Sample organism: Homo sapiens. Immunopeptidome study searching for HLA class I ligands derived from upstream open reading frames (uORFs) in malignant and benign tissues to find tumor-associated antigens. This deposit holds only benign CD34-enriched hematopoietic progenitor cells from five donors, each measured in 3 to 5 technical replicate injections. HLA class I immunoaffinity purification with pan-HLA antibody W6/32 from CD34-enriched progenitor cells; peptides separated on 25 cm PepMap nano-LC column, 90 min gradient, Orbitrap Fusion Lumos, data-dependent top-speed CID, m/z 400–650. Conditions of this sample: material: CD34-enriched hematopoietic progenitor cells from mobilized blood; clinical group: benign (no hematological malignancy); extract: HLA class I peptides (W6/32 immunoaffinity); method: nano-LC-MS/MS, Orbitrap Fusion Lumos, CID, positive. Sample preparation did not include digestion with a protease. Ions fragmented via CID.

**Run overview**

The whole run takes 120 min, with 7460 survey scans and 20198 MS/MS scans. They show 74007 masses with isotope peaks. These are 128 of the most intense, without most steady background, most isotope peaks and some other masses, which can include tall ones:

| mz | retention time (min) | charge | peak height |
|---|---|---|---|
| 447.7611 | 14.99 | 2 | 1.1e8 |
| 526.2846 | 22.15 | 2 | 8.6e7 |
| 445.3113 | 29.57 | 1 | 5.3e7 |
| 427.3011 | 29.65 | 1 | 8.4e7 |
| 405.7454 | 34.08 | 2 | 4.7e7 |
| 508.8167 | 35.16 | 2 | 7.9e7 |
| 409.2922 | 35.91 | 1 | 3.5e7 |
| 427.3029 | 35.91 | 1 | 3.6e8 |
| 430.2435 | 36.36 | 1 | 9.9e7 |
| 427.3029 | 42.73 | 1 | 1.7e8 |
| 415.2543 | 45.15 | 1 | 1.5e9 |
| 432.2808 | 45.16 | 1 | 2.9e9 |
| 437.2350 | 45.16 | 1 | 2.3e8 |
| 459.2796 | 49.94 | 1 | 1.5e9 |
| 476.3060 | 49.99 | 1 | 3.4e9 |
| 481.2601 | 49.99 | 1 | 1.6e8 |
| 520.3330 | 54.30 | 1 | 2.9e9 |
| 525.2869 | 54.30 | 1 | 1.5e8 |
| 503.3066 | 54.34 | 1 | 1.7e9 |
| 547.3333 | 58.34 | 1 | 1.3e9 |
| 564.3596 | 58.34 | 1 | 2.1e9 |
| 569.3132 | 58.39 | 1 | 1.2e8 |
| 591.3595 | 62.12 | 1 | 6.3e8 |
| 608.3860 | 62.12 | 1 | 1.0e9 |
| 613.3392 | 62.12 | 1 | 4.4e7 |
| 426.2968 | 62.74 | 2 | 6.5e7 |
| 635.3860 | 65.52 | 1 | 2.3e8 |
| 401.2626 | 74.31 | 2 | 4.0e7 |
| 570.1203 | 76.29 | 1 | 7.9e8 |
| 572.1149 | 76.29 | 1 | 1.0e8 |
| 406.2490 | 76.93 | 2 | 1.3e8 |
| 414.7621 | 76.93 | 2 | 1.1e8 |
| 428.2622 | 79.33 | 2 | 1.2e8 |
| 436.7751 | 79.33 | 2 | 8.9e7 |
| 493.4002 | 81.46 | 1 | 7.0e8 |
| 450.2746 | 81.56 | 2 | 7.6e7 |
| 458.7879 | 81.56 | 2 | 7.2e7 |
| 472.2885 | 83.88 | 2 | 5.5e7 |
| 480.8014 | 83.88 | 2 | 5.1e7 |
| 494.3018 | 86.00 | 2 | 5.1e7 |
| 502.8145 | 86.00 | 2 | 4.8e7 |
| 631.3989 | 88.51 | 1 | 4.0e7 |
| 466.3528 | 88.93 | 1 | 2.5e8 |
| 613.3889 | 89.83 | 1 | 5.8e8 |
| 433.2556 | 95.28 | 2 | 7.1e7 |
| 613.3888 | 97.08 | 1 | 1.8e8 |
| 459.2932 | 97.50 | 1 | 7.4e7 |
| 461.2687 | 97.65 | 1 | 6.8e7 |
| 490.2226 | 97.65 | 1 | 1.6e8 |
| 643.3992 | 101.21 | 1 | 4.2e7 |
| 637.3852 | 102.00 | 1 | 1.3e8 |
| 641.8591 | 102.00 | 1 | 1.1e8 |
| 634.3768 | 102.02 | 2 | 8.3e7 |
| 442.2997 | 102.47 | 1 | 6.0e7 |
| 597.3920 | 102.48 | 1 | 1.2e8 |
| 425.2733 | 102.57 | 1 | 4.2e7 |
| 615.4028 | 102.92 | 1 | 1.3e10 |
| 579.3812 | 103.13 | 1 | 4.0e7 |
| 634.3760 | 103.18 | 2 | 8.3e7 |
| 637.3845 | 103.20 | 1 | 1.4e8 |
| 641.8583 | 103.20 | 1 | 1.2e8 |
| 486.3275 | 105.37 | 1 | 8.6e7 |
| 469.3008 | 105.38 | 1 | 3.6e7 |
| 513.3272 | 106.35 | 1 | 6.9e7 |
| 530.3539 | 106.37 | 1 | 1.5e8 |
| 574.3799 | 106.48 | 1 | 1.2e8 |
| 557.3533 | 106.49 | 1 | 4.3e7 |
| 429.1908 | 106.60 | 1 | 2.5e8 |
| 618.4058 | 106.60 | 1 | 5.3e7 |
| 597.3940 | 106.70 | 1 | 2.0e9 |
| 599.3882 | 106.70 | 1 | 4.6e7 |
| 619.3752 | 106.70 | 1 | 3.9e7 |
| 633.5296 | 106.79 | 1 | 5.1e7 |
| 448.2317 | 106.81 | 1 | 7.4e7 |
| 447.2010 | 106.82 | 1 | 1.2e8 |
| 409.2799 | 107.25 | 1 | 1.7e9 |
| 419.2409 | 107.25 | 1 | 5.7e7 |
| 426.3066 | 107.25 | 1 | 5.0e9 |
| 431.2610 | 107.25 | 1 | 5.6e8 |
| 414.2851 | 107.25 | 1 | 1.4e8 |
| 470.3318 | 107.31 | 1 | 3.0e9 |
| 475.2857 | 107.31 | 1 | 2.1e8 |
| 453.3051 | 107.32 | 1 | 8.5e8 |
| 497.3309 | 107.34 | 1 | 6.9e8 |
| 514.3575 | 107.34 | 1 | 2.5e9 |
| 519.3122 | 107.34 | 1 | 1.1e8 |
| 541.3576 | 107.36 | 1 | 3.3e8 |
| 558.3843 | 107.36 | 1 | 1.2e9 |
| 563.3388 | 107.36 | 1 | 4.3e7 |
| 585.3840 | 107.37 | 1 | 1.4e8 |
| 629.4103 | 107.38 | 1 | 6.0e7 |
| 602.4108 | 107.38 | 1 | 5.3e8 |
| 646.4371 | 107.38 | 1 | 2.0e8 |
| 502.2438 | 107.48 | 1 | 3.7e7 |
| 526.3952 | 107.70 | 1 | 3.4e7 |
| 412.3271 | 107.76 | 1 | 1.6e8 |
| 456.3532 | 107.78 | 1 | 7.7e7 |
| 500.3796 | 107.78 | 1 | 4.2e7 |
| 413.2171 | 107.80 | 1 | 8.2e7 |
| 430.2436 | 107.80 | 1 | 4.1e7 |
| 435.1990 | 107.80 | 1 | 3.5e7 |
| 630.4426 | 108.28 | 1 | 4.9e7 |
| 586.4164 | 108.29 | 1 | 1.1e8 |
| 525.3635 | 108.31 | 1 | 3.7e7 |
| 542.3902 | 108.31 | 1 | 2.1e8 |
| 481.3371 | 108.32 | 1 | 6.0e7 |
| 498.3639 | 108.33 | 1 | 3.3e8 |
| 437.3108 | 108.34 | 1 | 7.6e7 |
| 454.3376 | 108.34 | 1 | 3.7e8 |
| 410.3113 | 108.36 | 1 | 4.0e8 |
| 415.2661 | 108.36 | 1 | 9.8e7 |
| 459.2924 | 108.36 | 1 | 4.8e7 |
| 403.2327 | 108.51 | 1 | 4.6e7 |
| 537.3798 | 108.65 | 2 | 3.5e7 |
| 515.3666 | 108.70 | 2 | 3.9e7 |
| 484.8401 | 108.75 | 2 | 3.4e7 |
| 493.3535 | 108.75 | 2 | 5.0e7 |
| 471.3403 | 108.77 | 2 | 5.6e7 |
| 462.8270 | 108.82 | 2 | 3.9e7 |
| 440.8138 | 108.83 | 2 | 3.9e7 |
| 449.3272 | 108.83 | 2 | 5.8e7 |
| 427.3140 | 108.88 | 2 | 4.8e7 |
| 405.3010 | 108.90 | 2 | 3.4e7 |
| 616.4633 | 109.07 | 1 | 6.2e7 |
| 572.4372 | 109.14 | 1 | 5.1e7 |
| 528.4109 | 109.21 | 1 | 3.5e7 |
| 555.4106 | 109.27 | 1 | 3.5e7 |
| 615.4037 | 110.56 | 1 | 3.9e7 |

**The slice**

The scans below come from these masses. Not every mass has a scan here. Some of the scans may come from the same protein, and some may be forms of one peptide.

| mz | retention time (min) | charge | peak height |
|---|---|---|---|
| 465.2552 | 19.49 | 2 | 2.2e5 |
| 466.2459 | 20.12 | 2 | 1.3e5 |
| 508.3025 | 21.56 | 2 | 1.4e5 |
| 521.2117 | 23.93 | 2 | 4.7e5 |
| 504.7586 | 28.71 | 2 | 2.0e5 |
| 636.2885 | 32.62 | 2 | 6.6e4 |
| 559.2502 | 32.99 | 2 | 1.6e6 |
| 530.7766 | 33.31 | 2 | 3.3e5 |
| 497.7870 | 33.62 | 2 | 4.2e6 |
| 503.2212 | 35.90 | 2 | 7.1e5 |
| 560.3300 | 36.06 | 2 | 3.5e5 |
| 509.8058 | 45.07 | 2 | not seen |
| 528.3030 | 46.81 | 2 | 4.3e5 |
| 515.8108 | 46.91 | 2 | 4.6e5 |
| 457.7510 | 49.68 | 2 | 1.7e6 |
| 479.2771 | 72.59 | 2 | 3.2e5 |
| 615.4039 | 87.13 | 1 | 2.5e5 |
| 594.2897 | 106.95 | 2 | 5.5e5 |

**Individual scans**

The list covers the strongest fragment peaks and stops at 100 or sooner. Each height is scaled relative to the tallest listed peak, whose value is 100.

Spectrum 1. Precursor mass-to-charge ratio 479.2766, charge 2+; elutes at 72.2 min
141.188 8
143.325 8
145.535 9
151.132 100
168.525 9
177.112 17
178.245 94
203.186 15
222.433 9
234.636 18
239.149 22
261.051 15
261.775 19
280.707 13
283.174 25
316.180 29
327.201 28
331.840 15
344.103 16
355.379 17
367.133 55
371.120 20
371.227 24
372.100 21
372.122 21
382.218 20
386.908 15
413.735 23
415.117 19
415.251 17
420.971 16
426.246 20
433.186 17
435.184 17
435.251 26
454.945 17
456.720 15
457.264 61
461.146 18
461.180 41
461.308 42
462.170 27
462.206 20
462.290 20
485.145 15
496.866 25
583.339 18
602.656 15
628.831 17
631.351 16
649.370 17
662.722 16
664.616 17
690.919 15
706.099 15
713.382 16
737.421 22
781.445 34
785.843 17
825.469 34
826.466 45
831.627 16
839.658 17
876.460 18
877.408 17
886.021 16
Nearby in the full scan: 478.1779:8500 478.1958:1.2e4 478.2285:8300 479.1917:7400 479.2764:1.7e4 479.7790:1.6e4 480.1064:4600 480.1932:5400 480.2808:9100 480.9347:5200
Peak labels: none made
Possible identities: no peptide assigned

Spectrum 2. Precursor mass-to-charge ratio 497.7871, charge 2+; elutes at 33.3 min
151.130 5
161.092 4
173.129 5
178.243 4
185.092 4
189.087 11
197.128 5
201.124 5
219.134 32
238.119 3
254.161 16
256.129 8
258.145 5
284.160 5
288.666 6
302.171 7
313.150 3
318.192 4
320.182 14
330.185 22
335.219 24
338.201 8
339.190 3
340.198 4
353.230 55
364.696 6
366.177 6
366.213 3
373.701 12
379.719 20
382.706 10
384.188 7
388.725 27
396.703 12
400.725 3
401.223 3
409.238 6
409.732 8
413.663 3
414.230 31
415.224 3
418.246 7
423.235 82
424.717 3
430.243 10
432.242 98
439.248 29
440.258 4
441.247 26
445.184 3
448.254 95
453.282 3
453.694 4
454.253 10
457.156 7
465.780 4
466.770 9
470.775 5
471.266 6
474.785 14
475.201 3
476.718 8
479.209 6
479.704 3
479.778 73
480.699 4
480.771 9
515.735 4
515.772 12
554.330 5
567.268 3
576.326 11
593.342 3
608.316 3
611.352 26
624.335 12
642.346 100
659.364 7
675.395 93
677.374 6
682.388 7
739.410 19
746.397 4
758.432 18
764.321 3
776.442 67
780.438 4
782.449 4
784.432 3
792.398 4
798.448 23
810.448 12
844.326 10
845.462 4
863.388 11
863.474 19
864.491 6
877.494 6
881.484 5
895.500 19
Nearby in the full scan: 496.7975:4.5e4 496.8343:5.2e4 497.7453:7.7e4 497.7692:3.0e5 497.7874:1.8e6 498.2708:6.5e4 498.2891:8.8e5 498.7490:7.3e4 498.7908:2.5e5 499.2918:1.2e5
Peak labels: y2 = 219.134; y3 = 320.182; y6 = 642.346; y7 = 798.448; y8 = 895.500; y8^2 = 448.254; b2 = 197.128; b3 = 353.230; b6 = 675.395; b6^2 = 338.201; b7 = 776.442; b7^2 = 388.725; b8 = 863.474; b8^2 = 432.242; y2-H2O = 201.124; y3-H2O = 302.171; y6-H2O = 624.335; y7-H2O = 780.438; y8-H2O = 877.494; y8-H2O^2 = 439.248; b3-H2O = 335.219; b7-H2O = 758.432; b7-H2O^2 = 379.719; b8-H2O = 845.462; b8-H2O^2 = 423.235; internal-TS-CO = 161.092; internal-TS = 189.087; internal-PR = 254.161; internal-PRPPQ = 576.326; internal-PRPPQT = 677.374
Possible identities:
1) VPRPPQTSL: 0.99

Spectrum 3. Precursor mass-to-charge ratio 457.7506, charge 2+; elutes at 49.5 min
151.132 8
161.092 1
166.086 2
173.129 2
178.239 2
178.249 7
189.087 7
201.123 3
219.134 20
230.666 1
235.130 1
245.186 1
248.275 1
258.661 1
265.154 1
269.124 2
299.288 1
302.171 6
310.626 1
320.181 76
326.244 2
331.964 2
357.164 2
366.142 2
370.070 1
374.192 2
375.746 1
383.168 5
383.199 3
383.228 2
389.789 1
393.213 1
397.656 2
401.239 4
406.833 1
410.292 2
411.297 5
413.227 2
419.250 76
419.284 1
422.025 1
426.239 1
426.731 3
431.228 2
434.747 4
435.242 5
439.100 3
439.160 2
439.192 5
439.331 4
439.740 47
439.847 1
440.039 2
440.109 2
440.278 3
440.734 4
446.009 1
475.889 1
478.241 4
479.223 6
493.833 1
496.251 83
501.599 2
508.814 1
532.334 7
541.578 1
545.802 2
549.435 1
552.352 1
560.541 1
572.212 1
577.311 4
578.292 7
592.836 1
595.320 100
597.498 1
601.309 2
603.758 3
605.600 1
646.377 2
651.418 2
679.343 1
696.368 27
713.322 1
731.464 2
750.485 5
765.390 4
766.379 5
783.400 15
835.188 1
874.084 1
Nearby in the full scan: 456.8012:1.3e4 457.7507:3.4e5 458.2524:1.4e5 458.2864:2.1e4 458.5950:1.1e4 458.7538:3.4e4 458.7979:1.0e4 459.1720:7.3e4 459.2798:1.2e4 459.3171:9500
Peak labels: y2 = 219.134; y3 = 320.181; y4 = 419.250; y5 = 532.334; y7 = 646.377; b3 = 269.124; b5 = 383.168; b6 = 496.251; b7 = 595.320; b8 = 696.368; b9 = 783.400; y2-H2O = 201.123; y3-H2O = 302.171; y4-H2O = 401.239; b5-NH3 = 366.142; b6-H2O = 478.241; b6-NH3 = 479.223; b7-H2O = 577.311; b7-NH3 = 578.292; b8-NH3 = 679.343; b9-H2O = 765.390; b9-NH3 = 766.379; internal-TS-CO = 161.092; internal-TS = 189.087
Possible identities:
1) GPNGGIVTSL: 0.99

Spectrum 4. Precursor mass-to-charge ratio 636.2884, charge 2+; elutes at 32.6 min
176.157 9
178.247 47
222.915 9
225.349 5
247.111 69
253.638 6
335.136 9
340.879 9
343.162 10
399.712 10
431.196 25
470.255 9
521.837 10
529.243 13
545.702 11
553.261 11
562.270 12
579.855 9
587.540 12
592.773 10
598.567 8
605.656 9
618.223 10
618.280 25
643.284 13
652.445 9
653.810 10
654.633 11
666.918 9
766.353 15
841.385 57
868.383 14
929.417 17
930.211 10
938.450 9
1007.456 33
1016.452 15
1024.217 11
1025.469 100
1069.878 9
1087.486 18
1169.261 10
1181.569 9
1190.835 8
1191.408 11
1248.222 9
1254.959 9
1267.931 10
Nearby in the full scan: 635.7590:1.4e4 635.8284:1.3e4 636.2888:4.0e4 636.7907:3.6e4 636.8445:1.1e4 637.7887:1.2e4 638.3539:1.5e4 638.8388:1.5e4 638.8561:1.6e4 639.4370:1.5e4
Peak labels: y2 = 247.111; y4 = 431.196; y7 = 766.353; y8 = 929.417; y9 = 1016.452; y10 = 1087.486; y11^2 = 592.773; b4 = 343.162; b6 = 643.284; b8 = 841.385; b10 = 1025.469; b10-H2O = 1007.456
Possible identities:
1) SPASYHPTPSPM: 0.99

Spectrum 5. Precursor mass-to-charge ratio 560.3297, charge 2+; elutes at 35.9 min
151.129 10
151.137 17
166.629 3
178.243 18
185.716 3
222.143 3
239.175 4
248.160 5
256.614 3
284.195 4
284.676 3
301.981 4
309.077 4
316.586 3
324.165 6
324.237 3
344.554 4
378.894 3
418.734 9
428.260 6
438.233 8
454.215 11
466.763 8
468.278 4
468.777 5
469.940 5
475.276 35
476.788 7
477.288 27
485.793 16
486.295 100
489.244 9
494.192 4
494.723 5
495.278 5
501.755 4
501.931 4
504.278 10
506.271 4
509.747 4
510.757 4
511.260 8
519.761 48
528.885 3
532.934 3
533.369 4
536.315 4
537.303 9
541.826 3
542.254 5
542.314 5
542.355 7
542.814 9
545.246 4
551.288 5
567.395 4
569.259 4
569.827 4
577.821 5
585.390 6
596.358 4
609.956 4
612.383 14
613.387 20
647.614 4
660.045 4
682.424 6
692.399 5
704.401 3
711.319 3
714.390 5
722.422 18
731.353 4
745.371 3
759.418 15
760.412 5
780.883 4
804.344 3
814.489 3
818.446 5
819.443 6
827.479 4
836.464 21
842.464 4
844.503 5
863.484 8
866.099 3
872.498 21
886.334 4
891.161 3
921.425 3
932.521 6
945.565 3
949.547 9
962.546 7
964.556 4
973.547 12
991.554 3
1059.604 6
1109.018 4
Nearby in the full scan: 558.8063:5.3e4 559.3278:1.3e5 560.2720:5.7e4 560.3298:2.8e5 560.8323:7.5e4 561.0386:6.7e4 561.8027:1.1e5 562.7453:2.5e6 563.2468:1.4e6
Peak labels: y4 = 438.233; y5 = 537.303; y7 = 722.422; y8 = 836.464; y8^2 = 418.734; y9 = 949.547; y9^2 = 475.276; b3 = 284.195; b7 = 682.424; b10 = 973.547; y7-H2O = 704.401; y8-H2O = 818.446; y8-NH3 = 819.443; y9-NH3 = 932.521; y9-NH3^2 = 466.763
Possible identities:
1) GLLNGKVGSFK: 0.99
Likely also present: RTAVPSFLTK/2 at m/z 560.33, with y2 = 248.160; b4 = 428.260; y6 = 692.399; b7 = 759.418; b8 = 872.498

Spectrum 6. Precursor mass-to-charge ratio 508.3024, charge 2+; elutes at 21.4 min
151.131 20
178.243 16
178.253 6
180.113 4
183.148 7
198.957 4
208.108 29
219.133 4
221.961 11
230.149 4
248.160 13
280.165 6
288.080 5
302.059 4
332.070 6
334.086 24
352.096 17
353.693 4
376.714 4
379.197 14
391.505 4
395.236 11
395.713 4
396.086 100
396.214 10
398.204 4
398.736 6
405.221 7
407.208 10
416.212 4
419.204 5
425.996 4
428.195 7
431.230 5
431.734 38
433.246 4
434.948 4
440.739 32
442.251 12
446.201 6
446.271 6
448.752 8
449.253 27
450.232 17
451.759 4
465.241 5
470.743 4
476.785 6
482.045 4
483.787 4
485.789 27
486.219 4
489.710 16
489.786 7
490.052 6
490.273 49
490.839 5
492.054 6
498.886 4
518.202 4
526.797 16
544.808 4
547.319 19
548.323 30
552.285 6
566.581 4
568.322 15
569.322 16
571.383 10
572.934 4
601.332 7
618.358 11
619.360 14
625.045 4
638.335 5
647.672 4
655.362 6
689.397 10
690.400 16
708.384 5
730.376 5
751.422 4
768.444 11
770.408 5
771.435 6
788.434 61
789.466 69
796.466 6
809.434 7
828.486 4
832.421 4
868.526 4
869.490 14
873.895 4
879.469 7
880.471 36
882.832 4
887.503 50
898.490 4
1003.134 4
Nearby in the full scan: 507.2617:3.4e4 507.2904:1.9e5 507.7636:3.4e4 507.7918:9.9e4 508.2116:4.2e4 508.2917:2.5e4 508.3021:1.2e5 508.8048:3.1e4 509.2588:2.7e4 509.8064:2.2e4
Peak labels: y2 = 248.160; y5 = 571.383; y7 = 788.434; y8 = 887.503; b6 = 655.362; b7 = 768.444; b8 = 869.490; y2-H2O = 230.149; b4-NH3 = 428.195; b6-NH3 = 638.335; b7-NH3 = 751.422
Possible identities:
1) KVCNPIITK: 0.99
Likely also present: QPVAATRTAV/2 at m/z 507.29, with y4 = 446.271; y5 = 547.319; y6 = 618.358; y7 = 689.397

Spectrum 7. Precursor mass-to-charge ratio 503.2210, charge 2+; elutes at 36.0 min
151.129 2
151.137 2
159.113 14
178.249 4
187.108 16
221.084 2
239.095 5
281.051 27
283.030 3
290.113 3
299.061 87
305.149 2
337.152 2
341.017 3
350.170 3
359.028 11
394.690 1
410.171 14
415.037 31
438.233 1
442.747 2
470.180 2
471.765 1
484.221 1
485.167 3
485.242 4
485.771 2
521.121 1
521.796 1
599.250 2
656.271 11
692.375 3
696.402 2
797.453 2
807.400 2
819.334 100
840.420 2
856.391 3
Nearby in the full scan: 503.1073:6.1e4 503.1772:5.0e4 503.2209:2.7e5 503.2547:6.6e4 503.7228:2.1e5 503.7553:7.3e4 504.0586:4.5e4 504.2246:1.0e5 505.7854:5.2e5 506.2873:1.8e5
Peak labels: y3 = 337.152; y4 = 484.221; y5 = 599.250; y6 = 656.271; y7 = 819.334; y7^2 = 410.171; b2 = 187.108; b3 = 350.170; a2 = 159.113
Possible identities:
1) SVYGDFSCK: 0.99

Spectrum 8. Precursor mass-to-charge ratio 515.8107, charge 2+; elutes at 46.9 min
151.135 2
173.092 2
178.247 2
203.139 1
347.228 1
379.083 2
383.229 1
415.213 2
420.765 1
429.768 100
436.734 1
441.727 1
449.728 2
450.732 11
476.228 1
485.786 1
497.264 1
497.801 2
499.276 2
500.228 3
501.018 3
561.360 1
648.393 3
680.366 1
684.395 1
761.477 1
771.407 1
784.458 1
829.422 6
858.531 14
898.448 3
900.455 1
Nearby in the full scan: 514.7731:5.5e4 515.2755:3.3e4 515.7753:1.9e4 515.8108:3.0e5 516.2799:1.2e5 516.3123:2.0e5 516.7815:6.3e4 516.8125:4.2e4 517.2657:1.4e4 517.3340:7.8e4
Peak labels: y3 = 347.228; y5 = 561.360; y6 = 648.393; y7 = 761.477; y8 = 858.531; y8^2 = 429.768; b2 = 173.092; b4 = 383.229; b7 = 684.395; y8-H2O^2 = 420.765
Possible identities:
1) ATPLSTLSLK: 0.99

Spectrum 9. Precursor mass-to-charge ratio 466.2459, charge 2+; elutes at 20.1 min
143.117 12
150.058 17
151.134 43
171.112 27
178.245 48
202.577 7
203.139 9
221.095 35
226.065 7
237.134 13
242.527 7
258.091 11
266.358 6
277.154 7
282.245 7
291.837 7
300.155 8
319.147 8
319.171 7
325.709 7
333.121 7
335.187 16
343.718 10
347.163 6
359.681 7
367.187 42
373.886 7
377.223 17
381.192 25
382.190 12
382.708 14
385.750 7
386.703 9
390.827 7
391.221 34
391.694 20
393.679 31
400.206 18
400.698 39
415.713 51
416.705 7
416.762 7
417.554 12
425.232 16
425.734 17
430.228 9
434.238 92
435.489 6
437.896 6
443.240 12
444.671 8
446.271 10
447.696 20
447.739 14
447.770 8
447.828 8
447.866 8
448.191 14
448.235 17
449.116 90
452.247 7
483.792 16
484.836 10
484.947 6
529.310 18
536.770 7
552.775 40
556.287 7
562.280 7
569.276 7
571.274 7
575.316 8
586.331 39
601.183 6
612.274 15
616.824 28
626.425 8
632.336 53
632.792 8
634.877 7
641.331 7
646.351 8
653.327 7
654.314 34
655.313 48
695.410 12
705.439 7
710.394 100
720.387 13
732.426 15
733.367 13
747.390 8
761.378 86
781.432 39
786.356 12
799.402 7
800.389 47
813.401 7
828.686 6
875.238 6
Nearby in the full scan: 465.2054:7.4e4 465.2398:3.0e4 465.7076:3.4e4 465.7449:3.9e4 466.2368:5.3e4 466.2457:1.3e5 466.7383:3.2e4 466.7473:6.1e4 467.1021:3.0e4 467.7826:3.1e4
Peak labels: y2 = 203.139; y4 = 446.271; y5 = 575.316; y6 = 632.336; y7 = 761.378; y7^2 = 381.192; b2 = 171.112; b3 = 300.155; b8 = 800.389; b8^2 = 400.698; b8-H2O^2 = 391.694; a2 = 143.117
Possible identities:
1) AVEGERSAL: 0.99

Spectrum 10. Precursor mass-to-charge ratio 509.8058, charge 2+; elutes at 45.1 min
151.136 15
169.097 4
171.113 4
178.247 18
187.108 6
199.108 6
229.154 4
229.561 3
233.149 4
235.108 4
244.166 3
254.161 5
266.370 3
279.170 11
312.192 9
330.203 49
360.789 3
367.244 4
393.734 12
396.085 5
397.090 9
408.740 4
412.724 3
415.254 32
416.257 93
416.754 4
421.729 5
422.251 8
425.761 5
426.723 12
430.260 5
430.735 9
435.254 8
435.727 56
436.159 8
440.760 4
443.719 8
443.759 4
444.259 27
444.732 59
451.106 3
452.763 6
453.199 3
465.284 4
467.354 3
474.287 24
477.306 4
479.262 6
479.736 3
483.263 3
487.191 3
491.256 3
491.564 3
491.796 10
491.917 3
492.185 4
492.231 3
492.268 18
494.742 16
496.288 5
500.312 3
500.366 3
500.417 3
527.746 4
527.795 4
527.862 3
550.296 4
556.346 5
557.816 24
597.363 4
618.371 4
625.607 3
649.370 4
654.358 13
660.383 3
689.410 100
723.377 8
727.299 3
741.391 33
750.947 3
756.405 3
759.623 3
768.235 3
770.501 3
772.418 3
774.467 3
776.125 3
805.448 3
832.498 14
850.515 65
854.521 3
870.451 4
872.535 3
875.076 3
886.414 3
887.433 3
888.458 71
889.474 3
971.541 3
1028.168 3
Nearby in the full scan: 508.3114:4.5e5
Peak labels: y2 = 233.149; y3 = 330.203; y6 = 597.363; y8 = 850.515; y8^2 = 425.761; y9^2 = 474.287; b2 = 169.097; b4 = 422.251; b7 = 689.410; b8^2 = 393.734; b9^2 = 444.259; y3-H2O = 312.192; y8-H2O = 832.498; y8-H2O^2 = 416.754; y9-H2O^2 = 465.284; b9-H2O^2 = 435.254; internal-PPRGPL = 618.371
Possible identities:
1) APPRGPLPTL: 0.99
Likely also present: RPLEGTSFI/2 at m/z 510.28, with b2 = 254.161; y2 = 279.170; b3 = 367.244; b4 = 496.288; b6 = 654.358; b7 = 741.391; b8 = 888.458

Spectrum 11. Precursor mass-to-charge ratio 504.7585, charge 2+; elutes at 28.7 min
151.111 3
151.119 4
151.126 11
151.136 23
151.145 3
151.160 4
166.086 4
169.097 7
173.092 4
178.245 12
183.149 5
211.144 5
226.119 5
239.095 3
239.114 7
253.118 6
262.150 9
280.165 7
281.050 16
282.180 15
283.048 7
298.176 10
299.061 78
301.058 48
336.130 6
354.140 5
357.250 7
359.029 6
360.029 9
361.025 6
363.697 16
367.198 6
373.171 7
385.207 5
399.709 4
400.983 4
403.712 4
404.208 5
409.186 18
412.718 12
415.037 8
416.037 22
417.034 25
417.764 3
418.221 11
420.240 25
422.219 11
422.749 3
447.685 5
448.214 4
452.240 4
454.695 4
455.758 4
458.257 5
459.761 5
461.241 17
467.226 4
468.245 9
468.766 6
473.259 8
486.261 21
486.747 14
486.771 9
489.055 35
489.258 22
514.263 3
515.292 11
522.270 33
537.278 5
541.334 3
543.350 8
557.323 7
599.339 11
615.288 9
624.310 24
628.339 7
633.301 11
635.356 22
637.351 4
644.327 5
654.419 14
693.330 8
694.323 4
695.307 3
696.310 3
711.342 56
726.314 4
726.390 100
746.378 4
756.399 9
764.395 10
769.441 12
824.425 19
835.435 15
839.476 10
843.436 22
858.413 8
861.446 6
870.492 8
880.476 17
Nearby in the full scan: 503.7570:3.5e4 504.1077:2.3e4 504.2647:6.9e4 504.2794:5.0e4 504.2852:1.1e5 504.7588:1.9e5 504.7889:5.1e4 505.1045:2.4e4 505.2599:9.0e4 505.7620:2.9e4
Peak labels: y1 = 166.086; y2 = 253.118; y4 = 537.278; y5 = 624.310; y6 = 711.342; y7 = 824.425; y7^2 = 412.718; y8^2 = 461.241; b3 = 298.176; b4 = 385.207; b6 = 628.339; b7 = 756.399; b8 = 843.436; b8^2 = 422.219; y6-H2O = 693.330; y7-H2O^2 = 403.712; y8-H2O^2 = 452.240; b3-H2O = 280.165; b4-H2O = 367.198
Possible identities:
1) SPLSSRQSF: 0.99

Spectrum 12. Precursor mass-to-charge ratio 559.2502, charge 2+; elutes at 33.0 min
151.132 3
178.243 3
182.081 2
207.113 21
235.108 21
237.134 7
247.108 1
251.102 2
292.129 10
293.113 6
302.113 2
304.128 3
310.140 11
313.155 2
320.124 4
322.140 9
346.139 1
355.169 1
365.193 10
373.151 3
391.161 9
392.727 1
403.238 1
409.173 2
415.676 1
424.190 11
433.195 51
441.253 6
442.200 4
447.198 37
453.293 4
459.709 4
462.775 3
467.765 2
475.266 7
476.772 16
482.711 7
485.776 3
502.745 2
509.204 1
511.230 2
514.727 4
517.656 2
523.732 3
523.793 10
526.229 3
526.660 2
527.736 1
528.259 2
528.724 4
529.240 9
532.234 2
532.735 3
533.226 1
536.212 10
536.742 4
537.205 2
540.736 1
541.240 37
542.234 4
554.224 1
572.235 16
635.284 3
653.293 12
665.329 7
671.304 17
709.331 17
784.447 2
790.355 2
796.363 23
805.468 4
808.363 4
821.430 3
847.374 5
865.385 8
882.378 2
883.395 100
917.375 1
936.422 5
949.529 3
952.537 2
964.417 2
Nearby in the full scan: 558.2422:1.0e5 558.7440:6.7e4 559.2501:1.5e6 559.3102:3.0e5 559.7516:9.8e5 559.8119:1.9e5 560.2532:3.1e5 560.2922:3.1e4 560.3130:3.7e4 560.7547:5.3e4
Peak labels: y1 = 182.081; y2 = 310.140; y3 = 447.198; y5 = 709.331; y5^2 = 355.169; y6 = 796.363; y7 = 883.395; y7^2 = 442.200; y8^2 = 523.732; b2 = 235.108; b3 = 322.140; b4 = 409.173; b5 = 572.235; b6 = 671.304; b7 = 808.363; b8 = 936.422; y2-H2O = 292.129; y2-NH3 = 293.113; y4-H2O = 528.259; y4-NH3 = 529.240; y7-H2O = 865.385; y7-H2O^2 = 433.195; y8-H2O^2 = 514.727; b3-H2O = 304.128; b4-H2O = 391.161; b5-H2O = 554.224; b6-H2O = 653.293; b7-H2O = 790.355; b8-H2O^2 = 459.709; a2 = 207.113; internal-VH = 237.134; internal-YS = 251.102; internal-VHQ = 365.193
Possible identities:
1) AYSSYVHQY: 0.99
Likely also present: APKRPPSAFF/2 at m/z 559.31, with y2 = 313.155; b4 = 453.293; y6 = 665.329; b8 = 805.468; y7 = 821.430; y8 = 949.529; b9 = 952.537

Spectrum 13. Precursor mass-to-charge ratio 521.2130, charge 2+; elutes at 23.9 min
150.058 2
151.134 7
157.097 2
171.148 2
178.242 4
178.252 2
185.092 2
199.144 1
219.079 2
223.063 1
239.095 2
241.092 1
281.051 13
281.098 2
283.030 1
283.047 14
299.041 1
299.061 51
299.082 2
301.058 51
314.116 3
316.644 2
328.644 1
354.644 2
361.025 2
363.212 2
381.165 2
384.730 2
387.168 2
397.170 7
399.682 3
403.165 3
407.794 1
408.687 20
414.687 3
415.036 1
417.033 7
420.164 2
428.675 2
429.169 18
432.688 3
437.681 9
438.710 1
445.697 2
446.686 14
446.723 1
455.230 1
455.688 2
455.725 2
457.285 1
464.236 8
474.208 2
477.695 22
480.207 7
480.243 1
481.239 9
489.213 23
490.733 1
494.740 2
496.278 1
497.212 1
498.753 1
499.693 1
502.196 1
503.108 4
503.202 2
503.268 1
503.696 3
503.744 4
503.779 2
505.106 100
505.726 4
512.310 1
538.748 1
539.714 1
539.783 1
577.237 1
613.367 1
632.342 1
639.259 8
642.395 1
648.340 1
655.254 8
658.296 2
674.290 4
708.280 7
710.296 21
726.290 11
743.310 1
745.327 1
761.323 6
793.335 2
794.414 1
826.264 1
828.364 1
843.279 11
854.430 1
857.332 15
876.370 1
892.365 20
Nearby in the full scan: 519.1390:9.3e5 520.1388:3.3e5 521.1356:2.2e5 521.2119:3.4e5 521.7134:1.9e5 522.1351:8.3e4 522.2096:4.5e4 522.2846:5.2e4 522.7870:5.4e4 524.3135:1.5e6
Peak labels: y1 = 150.058; y2 = 281.098; y5 = 639.259; y6 = 710.296; y7 = 857.332; y7^2 = 429.169; y8^2 = 477.695; b2 = 185.092; b4 = 403.165; b6 = 674.290; b7 = 761.323; b7^2 = 381.165; b8 = 892.365; b8^2 = 446.686; y7-CH4SO = 793.335; y7-CH4SO^2 = 397.170; y7-H2O^2 = 420.164; y8-CH4SO^2 = 445.697; b3-H2O = 314.116; b6-H2O^2 = 328.644; b7-H2O = 743.310; b8-CH4SO = 828.364; b8-H2O^2 = 437.681; a2 = 157.097; precursor-CH4SO^2 = 489.213
Possible identities:
1) SPM[Oxidation]ADRSMM: 0.98

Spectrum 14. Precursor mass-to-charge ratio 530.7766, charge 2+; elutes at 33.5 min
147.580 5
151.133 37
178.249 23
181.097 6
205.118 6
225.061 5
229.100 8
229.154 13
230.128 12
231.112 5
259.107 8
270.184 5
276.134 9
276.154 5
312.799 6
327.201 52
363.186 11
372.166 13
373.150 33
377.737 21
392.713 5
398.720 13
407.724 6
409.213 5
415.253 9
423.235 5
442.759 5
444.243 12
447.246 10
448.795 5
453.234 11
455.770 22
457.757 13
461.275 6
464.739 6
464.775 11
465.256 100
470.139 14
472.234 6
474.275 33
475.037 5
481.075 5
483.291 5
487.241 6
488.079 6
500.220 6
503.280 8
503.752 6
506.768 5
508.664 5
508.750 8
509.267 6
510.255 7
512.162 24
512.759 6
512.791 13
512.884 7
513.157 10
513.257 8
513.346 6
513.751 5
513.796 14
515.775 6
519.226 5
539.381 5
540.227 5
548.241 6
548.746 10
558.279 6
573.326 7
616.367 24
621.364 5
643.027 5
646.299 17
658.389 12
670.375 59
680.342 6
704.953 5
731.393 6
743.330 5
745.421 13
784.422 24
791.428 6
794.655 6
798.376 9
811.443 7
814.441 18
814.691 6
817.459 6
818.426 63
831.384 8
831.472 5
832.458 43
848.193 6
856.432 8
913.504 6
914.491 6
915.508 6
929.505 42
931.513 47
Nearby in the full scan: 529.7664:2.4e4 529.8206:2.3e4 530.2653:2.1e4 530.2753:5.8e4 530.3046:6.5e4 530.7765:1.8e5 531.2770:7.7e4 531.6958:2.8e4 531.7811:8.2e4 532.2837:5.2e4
Peak labels: y2 = 205.118; y4 = 415.253; y6 = 658.389; y7 = 745.421; y8 = 832.458; y9 = 929.505; y9^2 = 465.256; b2 = 229.100; b6 = 646.299; b8 = 856.432; b9^2 = 472.234; y8-H2O = 814.441; y8-H2O^2 = 407.724
Possible identities:
1) MPSSSRPLSV: 0.99
Likely also present: KLSDILNEK/2 at m/z 530.30, with y2 = 276.154; b4 = 444.243; y4 = 503.280; y5 = 616.367; y6 = 731.393; y7 = 818.426; b8 = 913.504; y8 = 931.513

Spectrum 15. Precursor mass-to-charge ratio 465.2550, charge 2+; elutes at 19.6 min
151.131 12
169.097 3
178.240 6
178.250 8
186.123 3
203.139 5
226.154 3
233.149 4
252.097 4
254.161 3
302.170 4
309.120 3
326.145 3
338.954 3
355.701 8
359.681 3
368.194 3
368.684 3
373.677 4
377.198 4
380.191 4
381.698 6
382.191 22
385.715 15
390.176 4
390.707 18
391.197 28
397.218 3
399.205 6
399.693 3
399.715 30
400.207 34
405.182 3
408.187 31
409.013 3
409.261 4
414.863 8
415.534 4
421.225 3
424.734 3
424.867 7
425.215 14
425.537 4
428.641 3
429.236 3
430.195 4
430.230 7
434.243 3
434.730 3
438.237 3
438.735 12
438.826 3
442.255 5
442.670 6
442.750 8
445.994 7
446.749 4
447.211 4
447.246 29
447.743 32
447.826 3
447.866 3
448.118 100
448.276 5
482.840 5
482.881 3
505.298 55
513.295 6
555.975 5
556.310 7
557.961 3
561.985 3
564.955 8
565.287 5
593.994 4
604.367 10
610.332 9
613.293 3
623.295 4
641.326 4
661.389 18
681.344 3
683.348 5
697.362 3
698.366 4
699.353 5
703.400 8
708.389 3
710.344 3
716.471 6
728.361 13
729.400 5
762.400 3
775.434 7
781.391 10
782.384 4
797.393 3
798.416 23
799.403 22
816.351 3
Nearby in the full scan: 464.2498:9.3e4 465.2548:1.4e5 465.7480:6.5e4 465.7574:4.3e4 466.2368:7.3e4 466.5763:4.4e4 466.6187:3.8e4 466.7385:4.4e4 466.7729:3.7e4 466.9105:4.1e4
Peak labels: y2 = 233.149; y4 = 448.276; y5 = 505.298; y6 = 604.367; y7 = 661.389; y8 = 775.434; b4 = 326.145; b5 = 425.215; b7 = 610.332; b8 = 697.362; b9 = 798.416; b9^2 = 399.715; y3-H2O = 302.170; b3-NH3 = 252.097; b4-NH3 = 309.120; b5-NH3 = 408.187; b9-NH3 = 781.391; b9-H2O^2 = 390.707; b9-NH3^2 = 391.197; a5 = 397.218; internal-PNGV = 368.194
Possible identities:
1) GPNGVGKSTL: 0.99

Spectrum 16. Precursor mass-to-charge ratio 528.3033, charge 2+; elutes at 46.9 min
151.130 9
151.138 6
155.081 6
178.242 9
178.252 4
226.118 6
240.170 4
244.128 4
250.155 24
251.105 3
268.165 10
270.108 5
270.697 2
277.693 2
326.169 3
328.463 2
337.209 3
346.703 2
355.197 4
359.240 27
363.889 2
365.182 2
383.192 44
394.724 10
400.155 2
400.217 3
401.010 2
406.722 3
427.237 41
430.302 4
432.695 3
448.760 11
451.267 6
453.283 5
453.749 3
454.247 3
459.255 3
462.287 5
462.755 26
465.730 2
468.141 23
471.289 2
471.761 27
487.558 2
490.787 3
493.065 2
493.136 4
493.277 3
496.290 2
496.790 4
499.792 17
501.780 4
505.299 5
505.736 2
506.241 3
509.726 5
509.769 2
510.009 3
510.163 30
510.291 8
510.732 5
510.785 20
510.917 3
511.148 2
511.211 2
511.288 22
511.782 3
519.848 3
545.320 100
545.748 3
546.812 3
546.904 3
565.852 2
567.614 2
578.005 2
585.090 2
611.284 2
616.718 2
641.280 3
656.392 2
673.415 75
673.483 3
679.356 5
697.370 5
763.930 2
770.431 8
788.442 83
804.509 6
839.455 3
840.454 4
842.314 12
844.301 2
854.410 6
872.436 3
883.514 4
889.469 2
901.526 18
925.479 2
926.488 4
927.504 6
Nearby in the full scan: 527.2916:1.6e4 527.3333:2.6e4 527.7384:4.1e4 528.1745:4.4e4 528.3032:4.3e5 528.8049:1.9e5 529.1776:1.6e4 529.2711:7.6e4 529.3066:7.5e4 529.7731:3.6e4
Peak labels: y3 = 359.240; y4 = 545.320; y5 = 673.415; y5^2 = 337.209; y6 = 788.442; y6^2 = 394.724; y7 = 901.526; y7^2 = 451.267; y8^2 = 499.792; b2 = 155.081; b3 = 268.165; b4 = 383.192; b5 = 511.288; b6 = 697.370; b7^2 = 427.237; b8^2 = 462.755; y5-NH3 = 656.392; y6-H2O = 770.431; y7-H2O = 883.514; y8-H2O^2 = 490.787; b3-H2O = 250.155; b4-H2O = 365.182; b5-H2O = 493.277; b6-H2O = 679.356; b8-H2O^2 = 453.749; b8-NH3^2 = 454.247; a3 = 240.170; a4 = 355.197; internal-DK = 244.128; internal-PLD = 326.169
Possible identities:
1) GPLDKWRAL: 0.99

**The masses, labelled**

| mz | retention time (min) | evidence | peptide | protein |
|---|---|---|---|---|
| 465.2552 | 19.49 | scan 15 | GPNGVGKSTL | ABCF1 |
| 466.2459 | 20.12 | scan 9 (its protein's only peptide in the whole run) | AVEGERSAL | KIF7 (rests on one peptide) |
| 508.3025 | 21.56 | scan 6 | KVCNPIITK | HSPA8 |
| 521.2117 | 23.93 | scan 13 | SPM[Oxidation]ADRSMM | SON |
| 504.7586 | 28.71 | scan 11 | SPLSSRQSF | TBC1D9B |
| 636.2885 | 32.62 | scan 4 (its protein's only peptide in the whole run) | SPASYHPTPSPM | SUPT5H (rests on one peptide) |
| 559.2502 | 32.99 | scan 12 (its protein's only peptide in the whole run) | AYSSYVHQY | APPBP2 (rests on one peptide) |
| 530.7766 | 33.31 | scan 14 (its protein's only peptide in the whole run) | MPSSSRPLSV | DOCK1 (rests on one peptide) |
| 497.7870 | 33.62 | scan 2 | VPRPPQTSL | WIZ |
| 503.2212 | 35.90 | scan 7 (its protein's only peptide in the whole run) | SVYGDFSCK | IRF1 (rests on one peptide) |
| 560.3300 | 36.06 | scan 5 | GLLNGKVGSFK | SASH3 |
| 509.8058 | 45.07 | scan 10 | APPRGPLPTL | TRAF3IP2 |
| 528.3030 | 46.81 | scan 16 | GPLDKWRAL | RPL10 |
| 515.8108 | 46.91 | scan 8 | ATPLSTLSLK | KDM1A |
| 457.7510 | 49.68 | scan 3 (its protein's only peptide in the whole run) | GPNGGIVTSL | GPN1 (rests on one peptide) |
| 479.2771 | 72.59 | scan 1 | not assigned | - |
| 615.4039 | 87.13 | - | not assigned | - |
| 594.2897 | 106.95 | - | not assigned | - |